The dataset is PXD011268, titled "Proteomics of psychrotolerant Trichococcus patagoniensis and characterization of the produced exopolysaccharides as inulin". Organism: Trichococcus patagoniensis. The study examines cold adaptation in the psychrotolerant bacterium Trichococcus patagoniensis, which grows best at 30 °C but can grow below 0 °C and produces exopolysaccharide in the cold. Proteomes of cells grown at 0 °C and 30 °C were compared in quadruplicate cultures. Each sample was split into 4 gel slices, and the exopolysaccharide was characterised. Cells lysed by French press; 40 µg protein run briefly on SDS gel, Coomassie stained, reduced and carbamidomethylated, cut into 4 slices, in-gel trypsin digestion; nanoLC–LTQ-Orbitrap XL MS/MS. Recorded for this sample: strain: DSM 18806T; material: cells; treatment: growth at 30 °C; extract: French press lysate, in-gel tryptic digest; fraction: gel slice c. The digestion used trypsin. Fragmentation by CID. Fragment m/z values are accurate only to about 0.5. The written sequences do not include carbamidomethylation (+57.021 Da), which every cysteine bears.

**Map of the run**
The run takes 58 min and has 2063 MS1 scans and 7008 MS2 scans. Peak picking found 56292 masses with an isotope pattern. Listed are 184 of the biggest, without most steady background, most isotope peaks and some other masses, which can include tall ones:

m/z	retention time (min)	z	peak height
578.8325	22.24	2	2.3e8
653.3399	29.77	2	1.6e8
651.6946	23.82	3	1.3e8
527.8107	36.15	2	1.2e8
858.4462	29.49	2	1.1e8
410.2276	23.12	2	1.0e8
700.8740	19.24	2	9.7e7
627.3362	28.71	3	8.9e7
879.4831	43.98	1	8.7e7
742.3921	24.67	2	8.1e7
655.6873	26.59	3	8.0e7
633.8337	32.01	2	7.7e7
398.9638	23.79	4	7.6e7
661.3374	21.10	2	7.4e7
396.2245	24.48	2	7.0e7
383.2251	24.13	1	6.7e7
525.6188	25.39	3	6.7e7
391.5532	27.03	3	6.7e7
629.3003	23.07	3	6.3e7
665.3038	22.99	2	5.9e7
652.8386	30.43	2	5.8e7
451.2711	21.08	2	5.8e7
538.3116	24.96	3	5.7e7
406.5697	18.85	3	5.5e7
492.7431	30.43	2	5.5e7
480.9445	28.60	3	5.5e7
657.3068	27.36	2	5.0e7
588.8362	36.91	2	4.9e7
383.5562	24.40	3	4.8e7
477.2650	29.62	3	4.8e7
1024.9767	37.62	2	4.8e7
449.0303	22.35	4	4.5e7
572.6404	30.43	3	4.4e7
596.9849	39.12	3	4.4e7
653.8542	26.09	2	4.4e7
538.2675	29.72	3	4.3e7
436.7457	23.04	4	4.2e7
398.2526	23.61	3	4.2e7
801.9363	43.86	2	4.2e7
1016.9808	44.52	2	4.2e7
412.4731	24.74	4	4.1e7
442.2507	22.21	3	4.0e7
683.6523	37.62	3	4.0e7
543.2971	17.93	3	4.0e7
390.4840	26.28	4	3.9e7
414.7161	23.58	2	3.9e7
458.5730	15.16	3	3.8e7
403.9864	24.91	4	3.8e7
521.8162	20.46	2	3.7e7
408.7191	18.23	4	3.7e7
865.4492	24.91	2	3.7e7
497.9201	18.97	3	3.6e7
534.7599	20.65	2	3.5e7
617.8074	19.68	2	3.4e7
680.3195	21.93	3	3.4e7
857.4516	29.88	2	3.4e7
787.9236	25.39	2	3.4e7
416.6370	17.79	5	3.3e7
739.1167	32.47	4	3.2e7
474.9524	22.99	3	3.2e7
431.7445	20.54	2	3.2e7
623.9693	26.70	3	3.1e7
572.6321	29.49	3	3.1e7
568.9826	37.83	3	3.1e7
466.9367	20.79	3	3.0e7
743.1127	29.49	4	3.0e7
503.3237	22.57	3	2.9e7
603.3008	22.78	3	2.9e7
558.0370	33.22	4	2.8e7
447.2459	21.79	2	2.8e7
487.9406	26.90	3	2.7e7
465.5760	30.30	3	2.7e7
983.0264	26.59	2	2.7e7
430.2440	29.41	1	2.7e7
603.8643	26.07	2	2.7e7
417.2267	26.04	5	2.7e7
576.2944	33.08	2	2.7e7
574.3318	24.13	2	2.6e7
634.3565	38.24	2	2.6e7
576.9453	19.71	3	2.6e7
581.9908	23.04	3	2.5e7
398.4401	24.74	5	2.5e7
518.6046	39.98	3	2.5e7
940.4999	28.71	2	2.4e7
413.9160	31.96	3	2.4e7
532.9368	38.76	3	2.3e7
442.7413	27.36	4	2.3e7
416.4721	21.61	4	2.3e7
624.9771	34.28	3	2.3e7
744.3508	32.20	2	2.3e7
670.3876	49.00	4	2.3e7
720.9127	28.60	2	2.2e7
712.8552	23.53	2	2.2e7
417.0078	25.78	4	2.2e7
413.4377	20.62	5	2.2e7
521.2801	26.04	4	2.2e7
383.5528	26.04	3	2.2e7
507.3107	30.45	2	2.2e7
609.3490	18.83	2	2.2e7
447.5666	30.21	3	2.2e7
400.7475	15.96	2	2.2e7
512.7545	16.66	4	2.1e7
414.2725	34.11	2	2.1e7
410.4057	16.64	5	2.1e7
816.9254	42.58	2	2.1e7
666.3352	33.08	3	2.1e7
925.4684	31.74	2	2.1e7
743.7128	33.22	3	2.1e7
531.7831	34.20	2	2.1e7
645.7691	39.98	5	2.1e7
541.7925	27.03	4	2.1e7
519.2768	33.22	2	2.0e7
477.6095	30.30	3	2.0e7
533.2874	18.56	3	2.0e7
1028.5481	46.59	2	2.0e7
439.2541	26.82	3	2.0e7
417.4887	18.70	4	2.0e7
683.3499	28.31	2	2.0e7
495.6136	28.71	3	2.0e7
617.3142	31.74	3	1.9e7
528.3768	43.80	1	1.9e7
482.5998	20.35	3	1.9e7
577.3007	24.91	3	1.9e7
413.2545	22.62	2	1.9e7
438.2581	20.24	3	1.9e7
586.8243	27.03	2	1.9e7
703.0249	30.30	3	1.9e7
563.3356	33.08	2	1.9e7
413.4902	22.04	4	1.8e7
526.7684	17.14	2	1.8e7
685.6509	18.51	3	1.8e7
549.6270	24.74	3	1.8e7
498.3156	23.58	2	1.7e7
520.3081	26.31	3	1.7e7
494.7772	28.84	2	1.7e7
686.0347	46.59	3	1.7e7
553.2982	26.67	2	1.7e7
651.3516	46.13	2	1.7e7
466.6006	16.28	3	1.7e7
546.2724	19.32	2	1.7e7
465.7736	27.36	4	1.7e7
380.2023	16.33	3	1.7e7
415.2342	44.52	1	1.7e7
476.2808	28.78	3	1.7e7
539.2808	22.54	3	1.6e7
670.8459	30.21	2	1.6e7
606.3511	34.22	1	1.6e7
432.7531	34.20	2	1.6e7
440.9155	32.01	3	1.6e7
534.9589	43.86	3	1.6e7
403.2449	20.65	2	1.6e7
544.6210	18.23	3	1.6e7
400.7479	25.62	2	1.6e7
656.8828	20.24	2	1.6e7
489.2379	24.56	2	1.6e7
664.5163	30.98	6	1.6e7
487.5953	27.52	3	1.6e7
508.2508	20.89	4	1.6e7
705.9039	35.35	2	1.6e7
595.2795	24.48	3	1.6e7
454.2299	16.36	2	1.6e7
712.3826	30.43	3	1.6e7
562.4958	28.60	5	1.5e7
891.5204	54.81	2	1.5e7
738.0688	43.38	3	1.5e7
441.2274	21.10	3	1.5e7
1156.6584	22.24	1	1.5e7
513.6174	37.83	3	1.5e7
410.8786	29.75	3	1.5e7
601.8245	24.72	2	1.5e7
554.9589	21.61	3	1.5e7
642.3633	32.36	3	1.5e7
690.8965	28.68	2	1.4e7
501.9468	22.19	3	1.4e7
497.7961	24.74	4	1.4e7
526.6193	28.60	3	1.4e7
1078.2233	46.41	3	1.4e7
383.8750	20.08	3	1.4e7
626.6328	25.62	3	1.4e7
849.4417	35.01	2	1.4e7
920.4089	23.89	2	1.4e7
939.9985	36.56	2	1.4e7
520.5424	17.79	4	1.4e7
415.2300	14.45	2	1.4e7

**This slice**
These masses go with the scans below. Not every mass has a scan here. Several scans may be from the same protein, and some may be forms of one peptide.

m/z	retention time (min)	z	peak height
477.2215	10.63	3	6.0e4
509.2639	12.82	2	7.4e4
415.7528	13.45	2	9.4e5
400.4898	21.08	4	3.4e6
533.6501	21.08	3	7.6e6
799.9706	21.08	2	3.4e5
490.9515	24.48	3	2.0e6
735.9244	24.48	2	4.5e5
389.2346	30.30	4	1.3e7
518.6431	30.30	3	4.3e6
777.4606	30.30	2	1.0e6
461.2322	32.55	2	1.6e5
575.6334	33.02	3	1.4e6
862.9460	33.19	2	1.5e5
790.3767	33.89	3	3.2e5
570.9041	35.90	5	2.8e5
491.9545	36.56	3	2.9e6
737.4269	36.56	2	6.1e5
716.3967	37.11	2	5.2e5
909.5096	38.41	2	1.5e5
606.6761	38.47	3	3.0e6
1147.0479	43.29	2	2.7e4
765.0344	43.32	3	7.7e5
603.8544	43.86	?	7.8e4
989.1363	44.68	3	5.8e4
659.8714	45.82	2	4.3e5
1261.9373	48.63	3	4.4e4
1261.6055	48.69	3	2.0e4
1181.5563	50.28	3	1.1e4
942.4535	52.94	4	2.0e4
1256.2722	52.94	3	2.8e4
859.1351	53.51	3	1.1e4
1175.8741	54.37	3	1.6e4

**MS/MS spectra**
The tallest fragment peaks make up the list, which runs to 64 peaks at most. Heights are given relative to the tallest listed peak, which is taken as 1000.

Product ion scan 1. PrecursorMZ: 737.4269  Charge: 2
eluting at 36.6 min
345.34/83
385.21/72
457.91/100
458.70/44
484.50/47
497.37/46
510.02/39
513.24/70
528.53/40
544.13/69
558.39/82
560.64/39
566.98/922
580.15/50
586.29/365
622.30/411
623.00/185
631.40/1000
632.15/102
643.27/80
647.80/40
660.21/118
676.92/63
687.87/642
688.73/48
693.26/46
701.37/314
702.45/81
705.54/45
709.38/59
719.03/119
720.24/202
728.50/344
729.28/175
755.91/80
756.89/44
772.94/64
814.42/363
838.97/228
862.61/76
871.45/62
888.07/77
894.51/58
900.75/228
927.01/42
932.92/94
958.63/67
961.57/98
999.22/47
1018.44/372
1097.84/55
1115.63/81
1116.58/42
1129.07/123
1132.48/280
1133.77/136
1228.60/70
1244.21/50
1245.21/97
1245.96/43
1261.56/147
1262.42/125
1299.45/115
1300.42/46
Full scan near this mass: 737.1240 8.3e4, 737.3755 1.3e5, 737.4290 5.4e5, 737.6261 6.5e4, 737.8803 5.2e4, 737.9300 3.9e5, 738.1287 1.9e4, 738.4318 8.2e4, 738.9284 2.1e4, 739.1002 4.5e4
ID: VLENGFIDKIVAR - 99%
Labelled peaks:
513.24,b5
566.98,y10++
586.29,y5
622.30,y11-H2O++
631.40,y11++
643.27,b6-NH3
660.21,b6
687.87,y12++
701.37,y6
702.45,y6 M+1
728.50,parent-H2O++
814.42,y7
871.45,b8-NH3
961.57,y8
1018.44,y9
1132.48,y10
1228.60,b11
1261.56,y11
1262.42,y11 M+1

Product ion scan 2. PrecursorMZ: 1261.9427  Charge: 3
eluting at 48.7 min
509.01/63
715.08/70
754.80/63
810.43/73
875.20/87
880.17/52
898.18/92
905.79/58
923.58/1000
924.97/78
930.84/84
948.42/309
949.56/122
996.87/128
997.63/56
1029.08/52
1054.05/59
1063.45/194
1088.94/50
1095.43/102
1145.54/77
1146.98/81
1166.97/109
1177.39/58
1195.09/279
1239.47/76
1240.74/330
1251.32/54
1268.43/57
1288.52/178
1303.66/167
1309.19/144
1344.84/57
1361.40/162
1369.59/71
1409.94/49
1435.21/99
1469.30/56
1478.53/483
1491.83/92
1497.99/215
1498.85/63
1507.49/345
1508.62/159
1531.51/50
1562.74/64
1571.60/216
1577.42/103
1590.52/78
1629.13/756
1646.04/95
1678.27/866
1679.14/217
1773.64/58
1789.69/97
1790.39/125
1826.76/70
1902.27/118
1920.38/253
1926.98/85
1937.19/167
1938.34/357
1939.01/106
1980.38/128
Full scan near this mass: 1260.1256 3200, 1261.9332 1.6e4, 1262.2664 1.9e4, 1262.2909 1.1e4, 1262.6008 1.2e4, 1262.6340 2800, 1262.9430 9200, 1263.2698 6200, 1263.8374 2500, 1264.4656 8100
ID: ISNIVDEGSFDEWN[Deamidated]ALM[Oxidation]PEENPLAFPGYENKLK - 35% or ISNIVDEGSFDEWNALM[Oxidation]PEENPLAFPGYENKLK at M+1 - 35% or ISNIVDEGSFDEWNALM[Oxidation]PEEN[Deamidated]PLAFPGYENKLK - 15% or ISNIVDEGSFDEWNALM[Oxidation]PEENPLAFPGYEN[Deamidated]KLK - 5%
Labelled peaks under the best match:
875.20,y15++
923.58,y16++
948.42,y8
949.56,y8 M+1
996.87,y17++
1088.94,y19++
1095.43,y9
1146.98,y20++
1177.39,b11
1239.47,y21++
1288.52,b12-H2O
1361.40,y23++
1435.21,y24++
1478.53,y25++
1507.49,y26++
1562.74,y27-H2O++
1571.60,y27++
1577.42,b28++
1590.52,b14-NH3
1629.13,y28++
1773.64,b16-H2O
1826.76,y32-H2O++
1939.01,b17

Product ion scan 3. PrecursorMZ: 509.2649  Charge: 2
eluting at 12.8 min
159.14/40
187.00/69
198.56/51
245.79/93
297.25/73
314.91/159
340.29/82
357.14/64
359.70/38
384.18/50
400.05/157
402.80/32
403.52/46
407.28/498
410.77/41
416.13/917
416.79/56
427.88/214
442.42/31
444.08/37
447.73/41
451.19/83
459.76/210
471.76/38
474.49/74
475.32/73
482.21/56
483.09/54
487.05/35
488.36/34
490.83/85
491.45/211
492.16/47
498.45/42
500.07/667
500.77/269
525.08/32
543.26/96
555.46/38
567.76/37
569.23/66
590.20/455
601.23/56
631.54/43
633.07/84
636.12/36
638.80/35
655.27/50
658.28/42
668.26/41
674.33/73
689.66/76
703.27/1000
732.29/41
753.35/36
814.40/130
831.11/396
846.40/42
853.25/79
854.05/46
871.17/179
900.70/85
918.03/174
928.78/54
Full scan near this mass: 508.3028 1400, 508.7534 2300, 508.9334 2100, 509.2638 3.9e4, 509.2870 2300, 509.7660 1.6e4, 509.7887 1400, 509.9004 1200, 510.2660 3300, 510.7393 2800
ID: VSQIDDNVK - 99%
Labelled peaks:
187.00,b2
245.79,y2
314.91,b3
400.05,a4
416.13,y7++
427.88,b4
459.76,y8++
500.07,parent-H2O++
525.08,b5-H2O
543.26,b5
590.20,y5
703.27,y6
831.11,y7
853.25,b8-H2O
871.17,b8
918.03,y8

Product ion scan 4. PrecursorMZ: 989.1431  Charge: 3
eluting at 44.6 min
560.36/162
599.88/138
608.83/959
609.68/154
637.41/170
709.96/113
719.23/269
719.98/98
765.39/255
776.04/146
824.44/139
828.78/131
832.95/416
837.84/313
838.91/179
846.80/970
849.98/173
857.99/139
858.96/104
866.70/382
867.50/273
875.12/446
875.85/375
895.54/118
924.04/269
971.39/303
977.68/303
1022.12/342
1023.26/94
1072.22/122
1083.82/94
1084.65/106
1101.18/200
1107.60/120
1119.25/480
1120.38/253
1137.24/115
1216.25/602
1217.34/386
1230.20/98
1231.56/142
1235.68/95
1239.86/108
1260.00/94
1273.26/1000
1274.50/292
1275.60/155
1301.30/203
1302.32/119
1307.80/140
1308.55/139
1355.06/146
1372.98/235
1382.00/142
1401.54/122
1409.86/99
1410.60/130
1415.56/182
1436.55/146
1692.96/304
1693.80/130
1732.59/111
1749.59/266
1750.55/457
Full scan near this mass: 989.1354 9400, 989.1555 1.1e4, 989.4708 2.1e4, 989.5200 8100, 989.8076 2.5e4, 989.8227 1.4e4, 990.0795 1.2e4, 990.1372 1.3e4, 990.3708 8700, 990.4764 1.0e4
ID: AFDLGITHFDLANNYGPPPGSAEETFGK - 99%
Labelled peaks:
608.83,y12++
709.96,y6
765.39,b14++
776.04,y15++
832.95,y16++
837.84,b15-H2O++
846.80,b15++
875.12,b16++
924.04,b17++
1022.12,y10
1023.26,y10 M+1
1083.82,b21-H2O++
1101.18,y11-H2O
1119.25,y11
1120.38,y11 M+1
1216.25,y12
1217.34,y12 M+1
1230.20,b11
1231.56,y23++
1260.00,y24++
1273.26,y13
1301.30,b12
1302.32,b12 M+1
1409.86,b27++
1415.56,b13
1436.55,y14
1749.59,b16

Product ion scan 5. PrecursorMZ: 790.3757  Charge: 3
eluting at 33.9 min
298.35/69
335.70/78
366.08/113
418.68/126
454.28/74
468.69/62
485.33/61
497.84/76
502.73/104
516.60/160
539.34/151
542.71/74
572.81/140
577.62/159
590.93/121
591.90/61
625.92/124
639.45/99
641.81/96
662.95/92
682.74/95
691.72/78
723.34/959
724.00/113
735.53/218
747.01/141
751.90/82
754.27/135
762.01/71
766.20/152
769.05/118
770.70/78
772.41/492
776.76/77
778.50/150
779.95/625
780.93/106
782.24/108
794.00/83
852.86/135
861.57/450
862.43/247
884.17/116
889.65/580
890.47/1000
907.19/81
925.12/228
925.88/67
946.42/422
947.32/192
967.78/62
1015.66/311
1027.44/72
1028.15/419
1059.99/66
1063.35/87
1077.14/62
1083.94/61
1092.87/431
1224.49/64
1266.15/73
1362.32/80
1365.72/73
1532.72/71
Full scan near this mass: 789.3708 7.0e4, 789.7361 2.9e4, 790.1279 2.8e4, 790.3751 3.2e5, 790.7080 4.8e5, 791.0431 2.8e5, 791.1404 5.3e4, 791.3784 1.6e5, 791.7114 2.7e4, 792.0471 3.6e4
ID: ANEYLGYIYQNDGTVIHGDAR - 99%
Labelled peaks:
577.62,y11++
641.81,y12++
779.95,y14++
861.57,y15++
889.65,y16++
946.42,y17++
1028.15,y18++
1092.87,y19++

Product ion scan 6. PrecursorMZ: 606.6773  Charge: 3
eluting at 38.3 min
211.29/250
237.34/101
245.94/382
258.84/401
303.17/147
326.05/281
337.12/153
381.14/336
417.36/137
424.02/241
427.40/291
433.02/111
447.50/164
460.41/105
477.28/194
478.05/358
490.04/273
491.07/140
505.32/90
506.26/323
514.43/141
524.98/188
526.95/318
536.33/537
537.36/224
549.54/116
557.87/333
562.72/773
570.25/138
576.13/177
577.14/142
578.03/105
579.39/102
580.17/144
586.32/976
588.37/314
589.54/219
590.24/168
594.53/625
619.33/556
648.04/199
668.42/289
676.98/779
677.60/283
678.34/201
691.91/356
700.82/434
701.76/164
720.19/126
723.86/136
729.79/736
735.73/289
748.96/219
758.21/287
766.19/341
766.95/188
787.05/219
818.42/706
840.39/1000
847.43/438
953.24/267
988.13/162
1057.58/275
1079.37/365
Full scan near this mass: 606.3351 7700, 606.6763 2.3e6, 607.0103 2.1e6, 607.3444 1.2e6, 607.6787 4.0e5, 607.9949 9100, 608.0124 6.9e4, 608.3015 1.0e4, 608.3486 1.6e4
ID: ATSEKLPIIVFTASGGAR - 99%
Labelled peaks:
245.94,y2
303.17,y3
433.02,y9++
477.28,b9++ or y14+++
490.04,y10++
526.95,b10++
549.54,y16+++
594.53,y12++
619.33,y7
729.79,b14++
758.21,b15++
766.19,y8
787.05,b16++
840.39,b8

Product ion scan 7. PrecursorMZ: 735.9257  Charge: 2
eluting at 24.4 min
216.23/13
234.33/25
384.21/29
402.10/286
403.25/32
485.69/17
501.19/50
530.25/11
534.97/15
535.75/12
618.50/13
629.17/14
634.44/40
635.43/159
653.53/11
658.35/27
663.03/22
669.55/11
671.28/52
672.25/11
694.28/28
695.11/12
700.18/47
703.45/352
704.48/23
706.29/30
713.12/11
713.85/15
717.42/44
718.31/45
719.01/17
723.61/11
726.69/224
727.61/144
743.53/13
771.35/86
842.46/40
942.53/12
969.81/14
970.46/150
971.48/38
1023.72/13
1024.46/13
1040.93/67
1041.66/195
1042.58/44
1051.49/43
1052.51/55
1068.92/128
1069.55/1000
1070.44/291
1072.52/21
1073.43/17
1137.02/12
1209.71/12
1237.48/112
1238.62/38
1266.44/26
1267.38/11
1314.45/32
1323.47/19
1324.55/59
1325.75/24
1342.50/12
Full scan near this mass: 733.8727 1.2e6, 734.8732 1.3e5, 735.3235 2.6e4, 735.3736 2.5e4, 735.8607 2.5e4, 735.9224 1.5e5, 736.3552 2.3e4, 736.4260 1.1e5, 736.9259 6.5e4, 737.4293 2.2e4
ID: RPYIQIAQVPASK - 99%
Labelled peaks:
384.21,y4-H2O
402.10,y4
403.25,y4 M+1
501.19,y5
658.35,b5
700.18,y7
726.69,parent-H2O++
771.35,b6
842.46,b7
970.46,b8
971.48,b8 M+1
1051.49,b9-H2O
1052.51,b9-NH3
1069.55,b9
1070.44,b9 M+1
1237.48,b11
1238.62,b11 M+1
1324.55,b12

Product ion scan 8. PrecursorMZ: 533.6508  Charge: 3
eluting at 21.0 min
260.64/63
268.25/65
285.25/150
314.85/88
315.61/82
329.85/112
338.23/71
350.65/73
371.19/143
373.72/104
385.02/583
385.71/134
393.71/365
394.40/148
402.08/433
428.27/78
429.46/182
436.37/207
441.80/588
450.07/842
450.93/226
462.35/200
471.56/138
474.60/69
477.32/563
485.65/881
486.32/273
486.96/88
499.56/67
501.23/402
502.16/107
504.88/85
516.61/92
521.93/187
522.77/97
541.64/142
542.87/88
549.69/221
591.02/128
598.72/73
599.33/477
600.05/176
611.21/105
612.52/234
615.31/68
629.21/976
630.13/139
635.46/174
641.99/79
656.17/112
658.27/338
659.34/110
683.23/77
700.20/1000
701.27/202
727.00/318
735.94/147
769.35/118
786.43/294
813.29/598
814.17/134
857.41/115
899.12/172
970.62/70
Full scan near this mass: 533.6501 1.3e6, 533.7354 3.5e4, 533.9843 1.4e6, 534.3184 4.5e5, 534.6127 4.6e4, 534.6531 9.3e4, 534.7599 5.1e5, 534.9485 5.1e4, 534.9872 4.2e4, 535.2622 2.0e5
Against scan 7, this peptide measures about 128.09 Da heavier. Recurring here: scan 7's y4, y5 and y7. Shifted by that mass: scan 7's b5 to 786.43 (b6 here), b7 to 970.62 (b8 here).
ID: KRPYIQIAQVPASK - 99%
Labelled peaks:
285.25,b2
329.85,b5++
350.65,y7++
393.71,b6++
402.08,y4
450.07,b7++
471.56,y9++
485.65,b8++
501.23,y5
502.16,y5 M+1
549.69,b9++
599.33,b10++
611.21,y6-H2O
629.21,y6
630.13,y6 M+1
658.27,b5 or y12++
700.20,y7
701.27,y7 M+1
727.00,b13++
735.94,y13++
769.35,b6-NH3
786.43,b6
813.29,y8
814.17,y8 M+1
970.62,b8

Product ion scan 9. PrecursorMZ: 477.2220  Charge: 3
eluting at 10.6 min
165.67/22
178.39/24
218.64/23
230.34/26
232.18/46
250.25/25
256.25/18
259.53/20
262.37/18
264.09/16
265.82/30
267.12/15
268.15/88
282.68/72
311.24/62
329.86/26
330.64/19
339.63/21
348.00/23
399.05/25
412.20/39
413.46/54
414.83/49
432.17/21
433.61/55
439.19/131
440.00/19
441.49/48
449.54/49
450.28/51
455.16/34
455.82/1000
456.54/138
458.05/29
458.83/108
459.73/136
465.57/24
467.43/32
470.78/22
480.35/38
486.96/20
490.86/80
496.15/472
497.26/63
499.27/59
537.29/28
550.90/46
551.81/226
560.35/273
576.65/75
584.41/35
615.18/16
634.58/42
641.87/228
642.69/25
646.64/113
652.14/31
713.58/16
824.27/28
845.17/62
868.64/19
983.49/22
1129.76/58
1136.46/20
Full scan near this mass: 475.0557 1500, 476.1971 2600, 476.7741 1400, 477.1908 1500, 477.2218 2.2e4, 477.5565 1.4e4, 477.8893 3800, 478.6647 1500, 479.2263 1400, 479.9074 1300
ID: M[Oxidation]YQPAQNRYDK - 99%
Labelled peaks:
311.24,b2
412.20,y6++
439.19,b3
440.00,b3 M+1
496.15,y8++
560.35,y9++
641.87,y10++

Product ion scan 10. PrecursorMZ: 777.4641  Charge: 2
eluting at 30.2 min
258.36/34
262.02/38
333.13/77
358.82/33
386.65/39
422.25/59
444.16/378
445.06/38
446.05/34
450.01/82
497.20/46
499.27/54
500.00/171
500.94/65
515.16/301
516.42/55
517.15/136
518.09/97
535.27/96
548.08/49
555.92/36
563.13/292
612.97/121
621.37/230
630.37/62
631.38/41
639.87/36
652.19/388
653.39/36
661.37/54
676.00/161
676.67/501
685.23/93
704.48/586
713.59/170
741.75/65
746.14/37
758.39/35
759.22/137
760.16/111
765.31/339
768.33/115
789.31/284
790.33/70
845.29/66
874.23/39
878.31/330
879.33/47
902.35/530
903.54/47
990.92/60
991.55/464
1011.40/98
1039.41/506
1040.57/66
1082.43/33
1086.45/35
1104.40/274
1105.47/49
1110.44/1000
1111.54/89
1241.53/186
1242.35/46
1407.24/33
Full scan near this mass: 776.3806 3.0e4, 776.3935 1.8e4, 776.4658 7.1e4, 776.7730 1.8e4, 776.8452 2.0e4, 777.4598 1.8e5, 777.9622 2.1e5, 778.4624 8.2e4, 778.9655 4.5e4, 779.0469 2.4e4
ID: ALQHLLLLHAPAEK - 99%
Labelled peaks:
422.25,a4
444.16,y4
445.06,y4 M+1
450.01,b4
497.20,y5-H2O
515.16,y5
535.27,a5
563.13,b5
621.37,y11++
652.19,y6
653.39,y6 M+1
676.00,b6
685.23,y12++
704.48,b13++
741.75,y13++
765.31,y7
768.33,parent-H2O++
789.31,b7
790.33,b7 M+1
878.31,y8
879.33,y8 M+1
902.35,b8
903.54,b8 M+1
991.55,y9
1011.40,a9
1039.41,b9
1040.57,b9 M+1
1082.43,a10
1086.45,y10-H2O
1104.40,y10
1105.47,y10 M+1
1110.44,b10
1111.54,b10 M+1
1241.53,y11
1242.35,y11 M+1

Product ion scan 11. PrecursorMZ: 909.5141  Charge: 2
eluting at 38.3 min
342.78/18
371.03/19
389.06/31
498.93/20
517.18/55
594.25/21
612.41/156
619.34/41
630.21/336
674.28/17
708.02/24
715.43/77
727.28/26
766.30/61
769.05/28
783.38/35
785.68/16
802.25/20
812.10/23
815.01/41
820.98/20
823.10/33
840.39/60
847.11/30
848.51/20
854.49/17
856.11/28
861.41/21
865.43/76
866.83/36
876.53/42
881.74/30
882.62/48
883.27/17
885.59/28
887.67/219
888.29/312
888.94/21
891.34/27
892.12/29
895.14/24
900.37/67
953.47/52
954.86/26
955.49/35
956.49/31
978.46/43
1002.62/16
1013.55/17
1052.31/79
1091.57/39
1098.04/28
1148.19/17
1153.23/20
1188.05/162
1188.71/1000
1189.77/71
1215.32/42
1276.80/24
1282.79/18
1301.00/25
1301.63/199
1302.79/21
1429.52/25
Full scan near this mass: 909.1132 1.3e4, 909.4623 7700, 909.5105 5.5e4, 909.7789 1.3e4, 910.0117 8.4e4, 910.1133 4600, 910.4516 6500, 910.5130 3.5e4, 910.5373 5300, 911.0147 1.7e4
Same neutral mass as scan 6, at another charge and at about the same time. Recurring here: that scan's b8, y7 and y8.
ID: ATSEKLPIIVFTASGGAR - 99%
Labelled peaks:
389.06,b4
517.18,b5
612.41,b6-H2O
619.34,y7
630.21,b6
715.43,y14++
727.28,b7
766.30,y8
840.39,b8
865.43,y9
953.47,b9
978.46,y10
1091.57,y11
1188.71,y12
1189.77,y12 M+1
1301.63,y13
1302.79,y13 M+1

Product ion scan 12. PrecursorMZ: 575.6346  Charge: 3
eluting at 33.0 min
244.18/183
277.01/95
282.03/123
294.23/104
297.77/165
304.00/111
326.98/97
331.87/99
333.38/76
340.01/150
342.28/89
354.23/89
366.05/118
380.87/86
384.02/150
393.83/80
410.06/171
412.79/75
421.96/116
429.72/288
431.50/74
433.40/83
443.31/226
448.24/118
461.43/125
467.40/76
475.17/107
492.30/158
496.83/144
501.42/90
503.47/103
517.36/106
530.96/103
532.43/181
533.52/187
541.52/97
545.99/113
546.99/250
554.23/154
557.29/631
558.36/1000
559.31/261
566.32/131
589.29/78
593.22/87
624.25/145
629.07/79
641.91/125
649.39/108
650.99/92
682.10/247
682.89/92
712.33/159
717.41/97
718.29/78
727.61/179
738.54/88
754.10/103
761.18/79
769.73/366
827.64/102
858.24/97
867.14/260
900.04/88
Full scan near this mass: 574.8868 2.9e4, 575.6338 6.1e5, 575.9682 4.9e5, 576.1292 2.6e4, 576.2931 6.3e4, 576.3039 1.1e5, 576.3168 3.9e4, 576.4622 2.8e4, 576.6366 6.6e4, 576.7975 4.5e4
ID: ADDQKPIVPEGLWEK - 98%
Labelled peaks:
412.79,b4-NH3
546.99,b10++
712.33,y12++
761.18,y6
769.73,y13++
858.24,y7
867.14,b8

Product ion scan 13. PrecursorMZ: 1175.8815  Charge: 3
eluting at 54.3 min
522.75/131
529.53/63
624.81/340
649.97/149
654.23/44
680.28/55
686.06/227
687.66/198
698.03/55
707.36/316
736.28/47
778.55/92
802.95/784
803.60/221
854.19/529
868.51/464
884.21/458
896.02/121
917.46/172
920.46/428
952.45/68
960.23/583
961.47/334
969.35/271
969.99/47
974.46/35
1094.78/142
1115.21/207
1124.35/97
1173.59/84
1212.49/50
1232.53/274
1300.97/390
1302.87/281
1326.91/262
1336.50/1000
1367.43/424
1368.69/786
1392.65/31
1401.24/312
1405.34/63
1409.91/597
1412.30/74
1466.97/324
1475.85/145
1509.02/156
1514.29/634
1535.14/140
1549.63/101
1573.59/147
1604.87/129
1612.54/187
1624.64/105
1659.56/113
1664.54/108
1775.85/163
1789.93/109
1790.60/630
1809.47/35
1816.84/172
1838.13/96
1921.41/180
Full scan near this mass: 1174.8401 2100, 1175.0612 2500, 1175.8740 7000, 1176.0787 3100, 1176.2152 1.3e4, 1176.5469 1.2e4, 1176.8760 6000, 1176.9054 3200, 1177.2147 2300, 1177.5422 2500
ID: ISNIVDEGSFDEWNALMPEENPLAFPGYENK - 60%
Labelled peaks:
707.36,y6
802.95,y14++
854.19,y7
868.51,y15++
896.02,b16++
952.45,b17-H2O++
960.23,y17++
1232.53,y21++
1300.97,b23++
1336.50,b24++
1401.24,b25-H2O++
1409.91,b25++
1549.63,y27++
1659.56,b15-H2O
1790.60,b16

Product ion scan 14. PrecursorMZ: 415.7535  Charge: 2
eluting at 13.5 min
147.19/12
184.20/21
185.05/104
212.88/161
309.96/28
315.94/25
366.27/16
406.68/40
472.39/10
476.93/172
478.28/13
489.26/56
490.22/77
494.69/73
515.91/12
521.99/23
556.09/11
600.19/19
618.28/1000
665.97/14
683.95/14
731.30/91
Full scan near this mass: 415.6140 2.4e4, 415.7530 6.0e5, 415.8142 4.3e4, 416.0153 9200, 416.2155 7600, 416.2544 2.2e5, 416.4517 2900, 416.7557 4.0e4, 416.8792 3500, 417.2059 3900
ID: VIEQTIK - 75%
Labelled peaks:
185.05,a2
212.88,b2
309.96,y5++
406.68,parent-H2O++
489.26,y4
618.28,y5
731.30,y6

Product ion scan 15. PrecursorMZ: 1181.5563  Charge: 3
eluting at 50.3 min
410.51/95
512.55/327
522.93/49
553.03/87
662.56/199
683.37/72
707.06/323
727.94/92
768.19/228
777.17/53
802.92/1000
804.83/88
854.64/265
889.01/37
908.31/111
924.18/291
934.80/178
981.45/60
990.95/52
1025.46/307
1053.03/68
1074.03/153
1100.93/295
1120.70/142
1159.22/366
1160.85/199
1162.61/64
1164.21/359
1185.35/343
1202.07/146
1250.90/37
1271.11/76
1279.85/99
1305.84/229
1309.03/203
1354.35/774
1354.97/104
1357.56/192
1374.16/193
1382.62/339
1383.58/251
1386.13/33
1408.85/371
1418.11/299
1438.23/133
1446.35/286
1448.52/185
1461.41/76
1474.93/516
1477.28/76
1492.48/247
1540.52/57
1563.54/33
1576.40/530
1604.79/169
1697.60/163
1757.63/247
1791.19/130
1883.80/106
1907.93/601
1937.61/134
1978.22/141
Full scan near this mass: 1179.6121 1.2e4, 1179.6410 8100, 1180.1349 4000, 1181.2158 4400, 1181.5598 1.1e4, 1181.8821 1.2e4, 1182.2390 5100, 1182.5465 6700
ID: ISNIVDEGSFDEWNALM[Oxidation]PEENPLAFPGYENK at M+1 - 90%
Labelled peaks:
553.03,y4
707.06,y6
802.92,y14++
908.31,y8-NH3
1025.46,y18++
1309.03,b23++
1357.56,y23++
1386.13,y24++
1408.85,b25-H2O++
1418.11,b25++
1492.48,b13
1576.40,b28++
1604.79,y14
1937.61,b17

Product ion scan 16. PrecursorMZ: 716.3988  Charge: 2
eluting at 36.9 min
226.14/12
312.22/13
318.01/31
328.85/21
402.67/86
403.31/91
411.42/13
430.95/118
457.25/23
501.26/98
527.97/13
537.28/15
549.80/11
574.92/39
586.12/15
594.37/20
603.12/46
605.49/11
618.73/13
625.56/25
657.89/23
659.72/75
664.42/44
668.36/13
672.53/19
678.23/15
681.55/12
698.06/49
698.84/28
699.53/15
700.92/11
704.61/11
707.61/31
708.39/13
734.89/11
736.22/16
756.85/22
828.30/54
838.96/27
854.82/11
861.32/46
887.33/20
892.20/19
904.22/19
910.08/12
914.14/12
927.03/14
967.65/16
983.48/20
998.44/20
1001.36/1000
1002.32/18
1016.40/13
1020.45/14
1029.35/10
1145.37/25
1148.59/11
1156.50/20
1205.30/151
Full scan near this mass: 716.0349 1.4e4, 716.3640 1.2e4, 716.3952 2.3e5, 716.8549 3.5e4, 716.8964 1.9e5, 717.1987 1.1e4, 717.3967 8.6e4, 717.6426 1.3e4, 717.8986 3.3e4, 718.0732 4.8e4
ID: LLGFPTANIQTEK - 99%
Labelled peaks:
402.67,y7++
403.31,a4
430.95,b4
501.26,y9++
574.92,y10++
603.12,y11++
659.72,y12++
887.33,y8-NH3
1001.36,y9
1002.32,y9 M+1
1205.30,y11

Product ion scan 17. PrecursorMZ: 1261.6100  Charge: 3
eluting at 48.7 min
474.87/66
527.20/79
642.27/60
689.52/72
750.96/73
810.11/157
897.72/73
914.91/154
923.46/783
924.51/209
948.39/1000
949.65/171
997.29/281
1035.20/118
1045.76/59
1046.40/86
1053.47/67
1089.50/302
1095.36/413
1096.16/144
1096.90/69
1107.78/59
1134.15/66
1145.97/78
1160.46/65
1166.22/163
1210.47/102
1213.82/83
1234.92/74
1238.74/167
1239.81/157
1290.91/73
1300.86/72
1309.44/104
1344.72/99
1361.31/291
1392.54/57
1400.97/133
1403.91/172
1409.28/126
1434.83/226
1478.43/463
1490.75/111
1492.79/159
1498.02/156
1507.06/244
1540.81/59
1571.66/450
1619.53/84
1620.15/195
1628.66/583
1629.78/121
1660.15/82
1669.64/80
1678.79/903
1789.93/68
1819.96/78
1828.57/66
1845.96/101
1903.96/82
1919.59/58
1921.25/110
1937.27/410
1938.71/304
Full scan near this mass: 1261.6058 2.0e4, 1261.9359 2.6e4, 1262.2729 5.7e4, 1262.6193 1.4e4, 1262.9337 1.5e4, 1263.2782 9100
ID: ISNIVDEGSFDEWNALM[Oxidation]PEENPLAFPGYENKLK - 99%
Labelled peaks:
474.87,y8++
527.20,b5
642.27,b6
923.46,y16++
948.39,y8
997.29,y17++
1053.47,y18++
1089.50,y19++
1095.36,y9
1096.16,y9 M+1
1145.97,y20++
1160.46,b11-NH3
1309.44,b23++
1344.72,b24++
1361.31,y23++
1409.28,b25-H2O++
1434.83,y24++
1478.43,y25++
1490.75,y13
1492.79,b13
1507.06,y26++
1571.66,y27++
1619.53,y14 or y28-H2O++
1628.66,y28++
1669.64,y29-NH3++ or y29-H2O++
1845.96,y16

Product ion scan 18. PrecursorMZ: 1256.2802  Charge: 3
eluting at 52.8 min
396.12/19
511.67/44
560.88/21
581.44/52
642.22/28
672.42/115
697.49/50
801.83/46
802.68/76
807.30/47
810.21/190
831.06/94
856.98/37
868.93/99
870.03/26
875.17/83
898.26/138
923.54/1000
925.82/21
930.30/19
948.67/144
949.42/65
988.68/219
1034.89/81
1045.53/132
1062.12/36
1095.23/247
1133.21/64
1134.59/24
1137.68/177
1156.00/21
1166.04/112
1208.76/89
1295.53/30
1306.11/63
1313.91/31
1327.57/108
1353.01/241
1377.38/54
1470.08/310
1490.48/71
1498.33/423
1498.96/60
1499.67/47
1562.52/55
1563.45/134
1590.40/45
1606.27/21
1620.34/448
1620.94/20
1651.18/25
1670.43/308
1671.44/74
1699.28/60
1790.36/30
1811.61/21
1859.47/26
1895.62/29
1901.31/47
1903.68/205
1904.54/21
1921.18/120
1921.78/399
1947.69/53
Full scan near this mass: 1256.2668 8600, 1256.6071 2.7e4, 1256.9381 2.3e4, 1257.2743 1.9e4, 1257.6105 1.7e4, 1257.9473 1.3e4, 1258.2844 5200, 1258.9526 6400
Relative to scan 17, the neutral mass is about 15.99 Da lighter. The peaks in common include scan 17's b6, y8 and y16++. Moved by the same mass, divided by the ion's charge: that scan's y23++ to 1353.01, y25++ to 1470.08, y27++ to 1563.45, y28++ to 1620.34.
ID: ISNIVDEGSFDEWNALMPEENPLAFPGYENKLK - 99%
Labelled peaks:
642.22,b6
697.49,y18+++
875.17,y15++
898.26,b9-NH3
923.54,y16++
948.67,y8
1045.53,y18++ or b10-NH3
1295.53,y22++
1327.57,b24-H2O++
1353.01,y23++
1470.08,y25++
1498.33,y26++
1563.45,y27++
1620.34,y28++
1670.43,y29++
1921.78,b17

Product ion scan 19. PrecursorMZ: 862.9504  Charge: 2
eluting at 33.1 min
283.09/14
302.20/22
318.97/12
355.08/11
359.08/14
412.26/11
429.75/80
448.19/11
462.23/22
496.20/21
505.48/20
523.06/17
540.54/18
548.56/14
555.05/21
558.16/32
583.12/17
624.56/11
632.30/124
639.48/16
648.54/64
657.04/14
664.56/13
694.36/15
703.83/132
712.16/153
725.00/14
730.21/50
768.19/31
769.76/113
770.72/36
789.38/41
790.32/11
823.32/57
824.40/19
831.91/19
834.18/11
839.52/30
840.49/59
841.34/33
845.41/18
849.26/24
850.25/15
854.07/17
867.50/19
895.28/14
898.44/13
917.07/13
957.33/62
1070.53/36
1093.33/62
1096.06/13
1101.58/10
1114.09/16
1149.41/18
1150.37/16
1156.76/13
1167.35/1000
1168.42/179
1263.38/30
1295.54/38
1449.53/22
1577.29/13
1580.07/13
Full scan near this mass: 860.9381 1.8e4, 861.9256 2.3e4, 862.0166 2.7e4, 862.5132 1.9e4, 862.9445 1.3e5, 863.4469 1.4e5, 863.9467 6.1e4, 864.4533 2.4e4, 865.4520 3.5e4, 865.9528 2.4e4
ID: ADDQKPIVPEGLWEK - 99%
Labelled peaks:
429.75,y7++ or b4
462.23,y3
632.30,y5
648.54,y11++
703.83,y12-H2O++ or y12-NH3++
712.16,y12++
768.19,b7
769.76,y13++
849.26,b8-H2O
957.33,y8
1070.53,y9
1093.33,b10
1167.35,y10
1168.42,y10 M+1
1263.38,b12
1295.54,y11
1449.53,b13

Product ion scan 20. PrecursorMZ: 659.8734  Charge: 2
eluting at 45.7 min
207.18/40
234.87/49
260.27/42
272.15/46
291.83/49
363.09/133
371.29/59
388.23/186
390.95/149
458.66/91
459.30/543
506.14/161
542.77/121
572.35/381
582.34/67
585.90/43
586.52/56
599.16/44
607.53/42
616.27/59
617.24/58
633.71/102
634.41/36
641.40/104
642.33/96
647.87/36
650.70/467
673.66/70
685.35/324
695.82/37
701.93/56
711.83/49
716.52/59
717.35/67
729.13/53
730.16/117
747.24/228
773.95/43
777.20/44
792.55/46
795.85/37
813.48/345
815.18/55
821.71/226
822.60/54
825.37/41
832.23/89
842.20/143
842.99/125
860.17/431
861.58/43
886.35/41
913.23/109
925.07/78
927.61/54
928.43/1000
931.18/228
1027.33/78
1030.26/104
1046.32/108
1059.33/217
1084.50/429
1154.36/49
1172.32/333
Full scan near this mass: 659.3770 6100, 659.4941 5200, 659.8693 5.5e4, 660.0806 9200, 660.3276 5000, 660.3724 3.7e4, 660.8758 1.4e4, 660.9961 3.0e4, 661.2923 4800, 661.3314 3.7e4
ID: FSGVDQLIAQLK - 99%
Labelled peaks:
207.18,a2
234.87,b2
260.27,y2
291.83,b3
363.09,a4
388.23,y3
390.95,b4
459.30,y4
506.14,b5
542.77,y10++
572.35,y5
616.27,b6-H2O
650.70,parent-H2O++
685.35,y6
729.13,b7-H2O
730.16,b7-NH3
747.24,b7
813.48,y7
842.20,b8-H2O
860.17,b8
913.23,b9-H2O
928.43,y8
931.18,b9
1059.33,b10
1084.50,y10
1172.32,b11

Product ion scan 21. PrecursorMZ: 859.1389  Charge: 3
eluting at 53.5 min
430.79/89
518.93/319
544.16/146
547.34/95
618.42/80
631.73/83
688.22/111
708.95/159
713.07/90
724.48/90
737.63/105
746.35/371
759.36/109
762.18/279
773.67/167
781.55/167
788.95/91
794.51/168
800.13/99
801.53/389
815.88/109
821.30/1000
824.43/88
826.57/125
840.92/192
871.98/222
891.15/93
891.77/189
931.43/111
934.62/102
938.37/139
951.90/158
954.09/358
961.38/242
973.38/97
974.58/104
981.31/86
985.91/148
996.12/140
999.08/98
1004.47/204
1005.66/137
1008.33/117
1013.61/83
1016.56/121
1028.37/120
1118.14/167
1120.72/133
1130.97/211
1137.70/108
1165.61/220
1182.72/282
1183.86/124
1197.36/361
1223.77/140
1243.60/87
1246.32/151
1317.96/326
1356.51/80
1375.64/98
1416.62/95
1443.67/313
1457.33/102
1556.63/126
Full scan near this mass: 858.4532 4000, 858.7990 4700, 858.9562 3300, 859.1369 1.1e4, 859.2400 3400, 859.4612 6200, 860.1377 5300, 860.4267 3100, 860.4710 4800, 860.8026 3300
ID: LPEGFQTAEKVLENGFIDKIVAR at M+1 - 85% or LPEGFQTAEKVLEN[Deamidated]GFIDKIVAR - 10%
Labelled peaks under the best match:
544.16,b5
631.73,y11++
688.22,y12++
713.07,b13-H2O++
737.63,y13++
788.95,y21+++
801.53,y14++
821.30,y22+++
871.98,b16-H2O++
951.90,y17++
973.38,b9
1016.56,y18++
1118.14,y20++
1165.61,b21++
1182.72,y21++
1556.63,b14

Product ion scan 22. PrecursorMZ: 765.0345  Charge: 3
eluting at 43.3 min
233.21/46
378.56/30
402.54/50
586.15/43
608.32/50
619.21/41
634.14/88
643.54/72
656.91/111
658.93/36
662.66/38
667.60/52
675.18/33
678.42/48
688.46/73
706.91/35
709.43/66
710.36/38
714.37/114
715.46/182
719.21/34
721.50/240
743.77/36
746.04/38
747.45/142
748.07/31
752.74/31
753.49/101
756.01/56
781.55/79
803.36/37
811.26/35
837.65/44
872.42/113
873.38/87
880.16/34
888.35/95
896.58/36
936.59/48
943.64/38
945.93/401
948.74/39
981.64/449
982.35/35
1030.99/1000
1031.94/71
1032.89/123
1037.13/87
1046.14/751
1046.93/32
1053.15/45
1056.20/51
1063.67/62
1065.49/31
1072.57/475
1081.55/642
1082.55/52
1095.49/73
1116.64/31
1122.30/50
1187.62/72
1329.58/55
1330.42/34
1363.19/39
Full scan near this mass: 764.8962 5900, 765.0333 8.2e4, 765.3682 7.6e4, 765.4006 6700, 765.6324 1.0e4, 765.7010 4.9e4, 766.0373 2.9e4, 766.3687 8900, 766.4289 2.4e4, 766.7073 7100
ID: SDEADTIAYFKEHPLDEVTL - 90%
Labelled peaks:
233.21,y2
619.21,b6
714.37,b7-H2O
721.50,b19+++
781.55,y13++
803.36,b8
888.35,y15++
945.93,y16++
981.64,y17++ or b17++
1030.99,b18++
1037.13,y18-H2O++
1046.14,y18++
1072.57,b19-H2O++
1081.55,b19++

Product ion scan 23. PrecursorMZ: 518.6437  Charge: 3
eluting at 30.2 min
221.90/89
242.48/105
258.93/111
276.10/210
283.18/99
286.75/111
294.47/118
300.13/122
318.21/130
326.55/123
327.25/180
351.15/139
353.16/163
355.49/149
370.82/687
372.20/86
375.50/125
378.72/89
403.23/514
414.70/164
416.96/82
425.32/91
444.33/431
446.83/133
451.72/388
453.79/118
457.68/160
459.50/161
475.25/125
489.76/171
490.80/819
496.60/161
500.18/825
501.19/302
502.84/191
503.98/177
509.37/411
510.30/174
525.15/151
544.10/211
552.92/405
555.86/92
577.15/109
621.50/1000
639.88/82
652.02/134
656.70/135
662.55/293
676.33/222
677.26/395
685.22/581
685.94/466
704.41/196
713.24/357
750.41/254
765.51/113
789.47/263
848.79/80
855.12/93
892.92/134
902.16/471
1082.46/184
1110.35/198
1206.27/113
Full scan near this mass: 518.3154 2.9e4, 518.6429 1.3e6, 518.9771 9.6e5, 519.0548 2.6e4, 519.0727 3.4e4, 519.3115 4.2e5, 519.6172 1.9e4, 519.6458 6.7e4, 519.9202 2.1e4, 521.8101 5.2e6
Same neutral mass as scan 10, at another charge and at about the same time. Recurring here: scan 10's b6, b7, b13++, y4, y7, y11++ and y12++.
ID: ALQHLLLLHAPAEK - 99%
Labelled peaks:
276.10,y2
370.82,b10+++
403.23,b11+++
414.70,y11+++
444.33,y4
451.72,b8++
496.60,y9++
552.92,y10++
555.86,b10++
621.50,y11++
639.88,b12++
676.33,b6
685.22,y12++
704.41,b13++
765.51,y7
789.47,b7

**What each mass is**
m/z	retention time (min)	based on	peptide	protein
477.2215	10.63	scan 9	M[Oxidation]YQPAQNRYDK	L-glyceraldehyde 3-phosphate reductase (A0A2T5ICM1)
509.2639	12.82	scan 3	VSQIDDNVK	L-glyceraldehyde 3-phosphate reductase (A0A2T5ICM1)
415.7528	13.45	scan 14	VIEQTIK (uncertain)	accD, if the peptide is right
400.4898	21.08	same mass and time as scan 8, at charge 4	KRPYIQIAQVPASK	accD
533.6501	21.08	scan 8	KRPYIQIAQVPASK	accD
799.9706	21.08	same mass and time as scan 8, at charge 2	KRPYIQIAQVPASK	accD
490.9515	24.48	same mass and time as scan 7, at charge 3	RPYIQIAQVPASK	accD
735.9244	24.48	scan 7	RPYIQIAQVPASK	accD
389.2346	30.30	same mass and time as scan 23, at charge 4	ALQHLLLLHAPAEK	accD
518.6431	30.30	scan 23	ALQHLLLLHAPAEK	accD
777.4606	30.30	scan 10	ALQHLLLLHAPAEK	accD
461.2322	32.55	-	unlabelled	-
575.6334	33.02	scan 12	ADDQKPIVPEGLWEK	accD
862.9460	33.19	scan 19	ADDQKPIVPEGLWEK	accD
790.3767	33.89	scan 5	ANEYLGYIYQNDGTVIHGDAR	Riboflavin biosynthesis protein (A0A2T5ILN9)
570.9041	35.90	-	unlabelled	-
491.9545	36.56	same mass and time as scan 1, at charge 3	VLENGFIDKIVAR	accD
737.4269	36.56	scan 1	VLENGFIDKIVAR	accD
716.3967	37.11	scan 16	LLGFPTANIQTEK	Riboflavin biosynthesis protein (A0A2T5ILN9)
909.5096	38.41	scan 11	ATSEKLPIIVFTASGGAR	accD
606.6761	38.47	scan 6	ATSEKLPIIVFTASGGAR	accD
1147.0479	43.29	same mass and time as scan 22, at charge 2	SDEADTIAYFKEHPLDEVTL	Riboflavin biosynthesis protein (A0A2T5ILN9)
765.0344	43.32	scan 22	SDEADTIAYFKEHPLDEVTL	Riboflavin biosynthesis protein (A0A2T5ILN9)
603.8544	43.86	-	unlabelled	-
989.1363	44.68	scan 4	AFDLGITHFDLANNYGPPPGSAEETFGK	L-glyceraldehyde 3-phosphate reductase (A0A2T5ICM1)
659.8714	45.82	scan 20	FSGVDQLIAQLK	Riboflavin biosynthesis protein (A0A2T5ILN9)
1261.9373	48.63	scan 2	ISNIVDEGSFDEWN[Deamidated]ALM[Oxidation]PEENPLAFPGYENKLK (modification uncertain)	accD
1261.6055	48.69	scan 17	ISNIVDEGSFDEWNALM[Oxidation]PEENPLAFPGYENKLK	accD
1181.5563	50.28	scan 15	ISNIVDEGSFDEWNALM[Oxidation]PEENPLAFPGYENK at M+1	accD
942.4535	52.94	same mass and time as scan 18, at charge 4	ISNIVDEGSFDEWNALMPEENPLAFPGYENKLK	accD
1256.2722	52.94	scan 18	ISNIVDEGSFDEWNALMPEENPLAFPGYENKLK	accD
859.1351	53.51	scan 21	LPEGFQTAEKVLENGFIDKIVAR at M+1	accD
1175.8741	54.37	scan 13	ISNIVDEGSFDEWNALMPEENPLAFPGYENK (uncertain)	accD, if the peptide is right

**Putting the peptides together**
- Scans 1, 2, 6, 7, 8, 10, 11, 12, 15, 17, 18, 19, 21 and 23: 9 peptides of Acetyl-coenzyme A carboxylase carboxyl transferase subunit beta (accD, A0A2T5IKG7). These scans cover residues 6-34, 68-100, 153-170, 245-267 and 273-286 of its 291 residues. Scans 13 and 14 may belong here too.
- Scans 3, 4 and 9: 3 peptides of L-glyceraldehyde 3-phosphate reductase (C8U37_1211, A0A2T5ICM1). These scans cover residues 1-11, 51-78 and 300-308 of its 329 residues.
- Scans 5, 16, 20 and 22: 4 peptides of Riboflavin biosynthesis protein (C8U37_10799, A0A2T5ILN9). These scans cover residues 183-203, 206-218 and 289-320 of its 320 residues.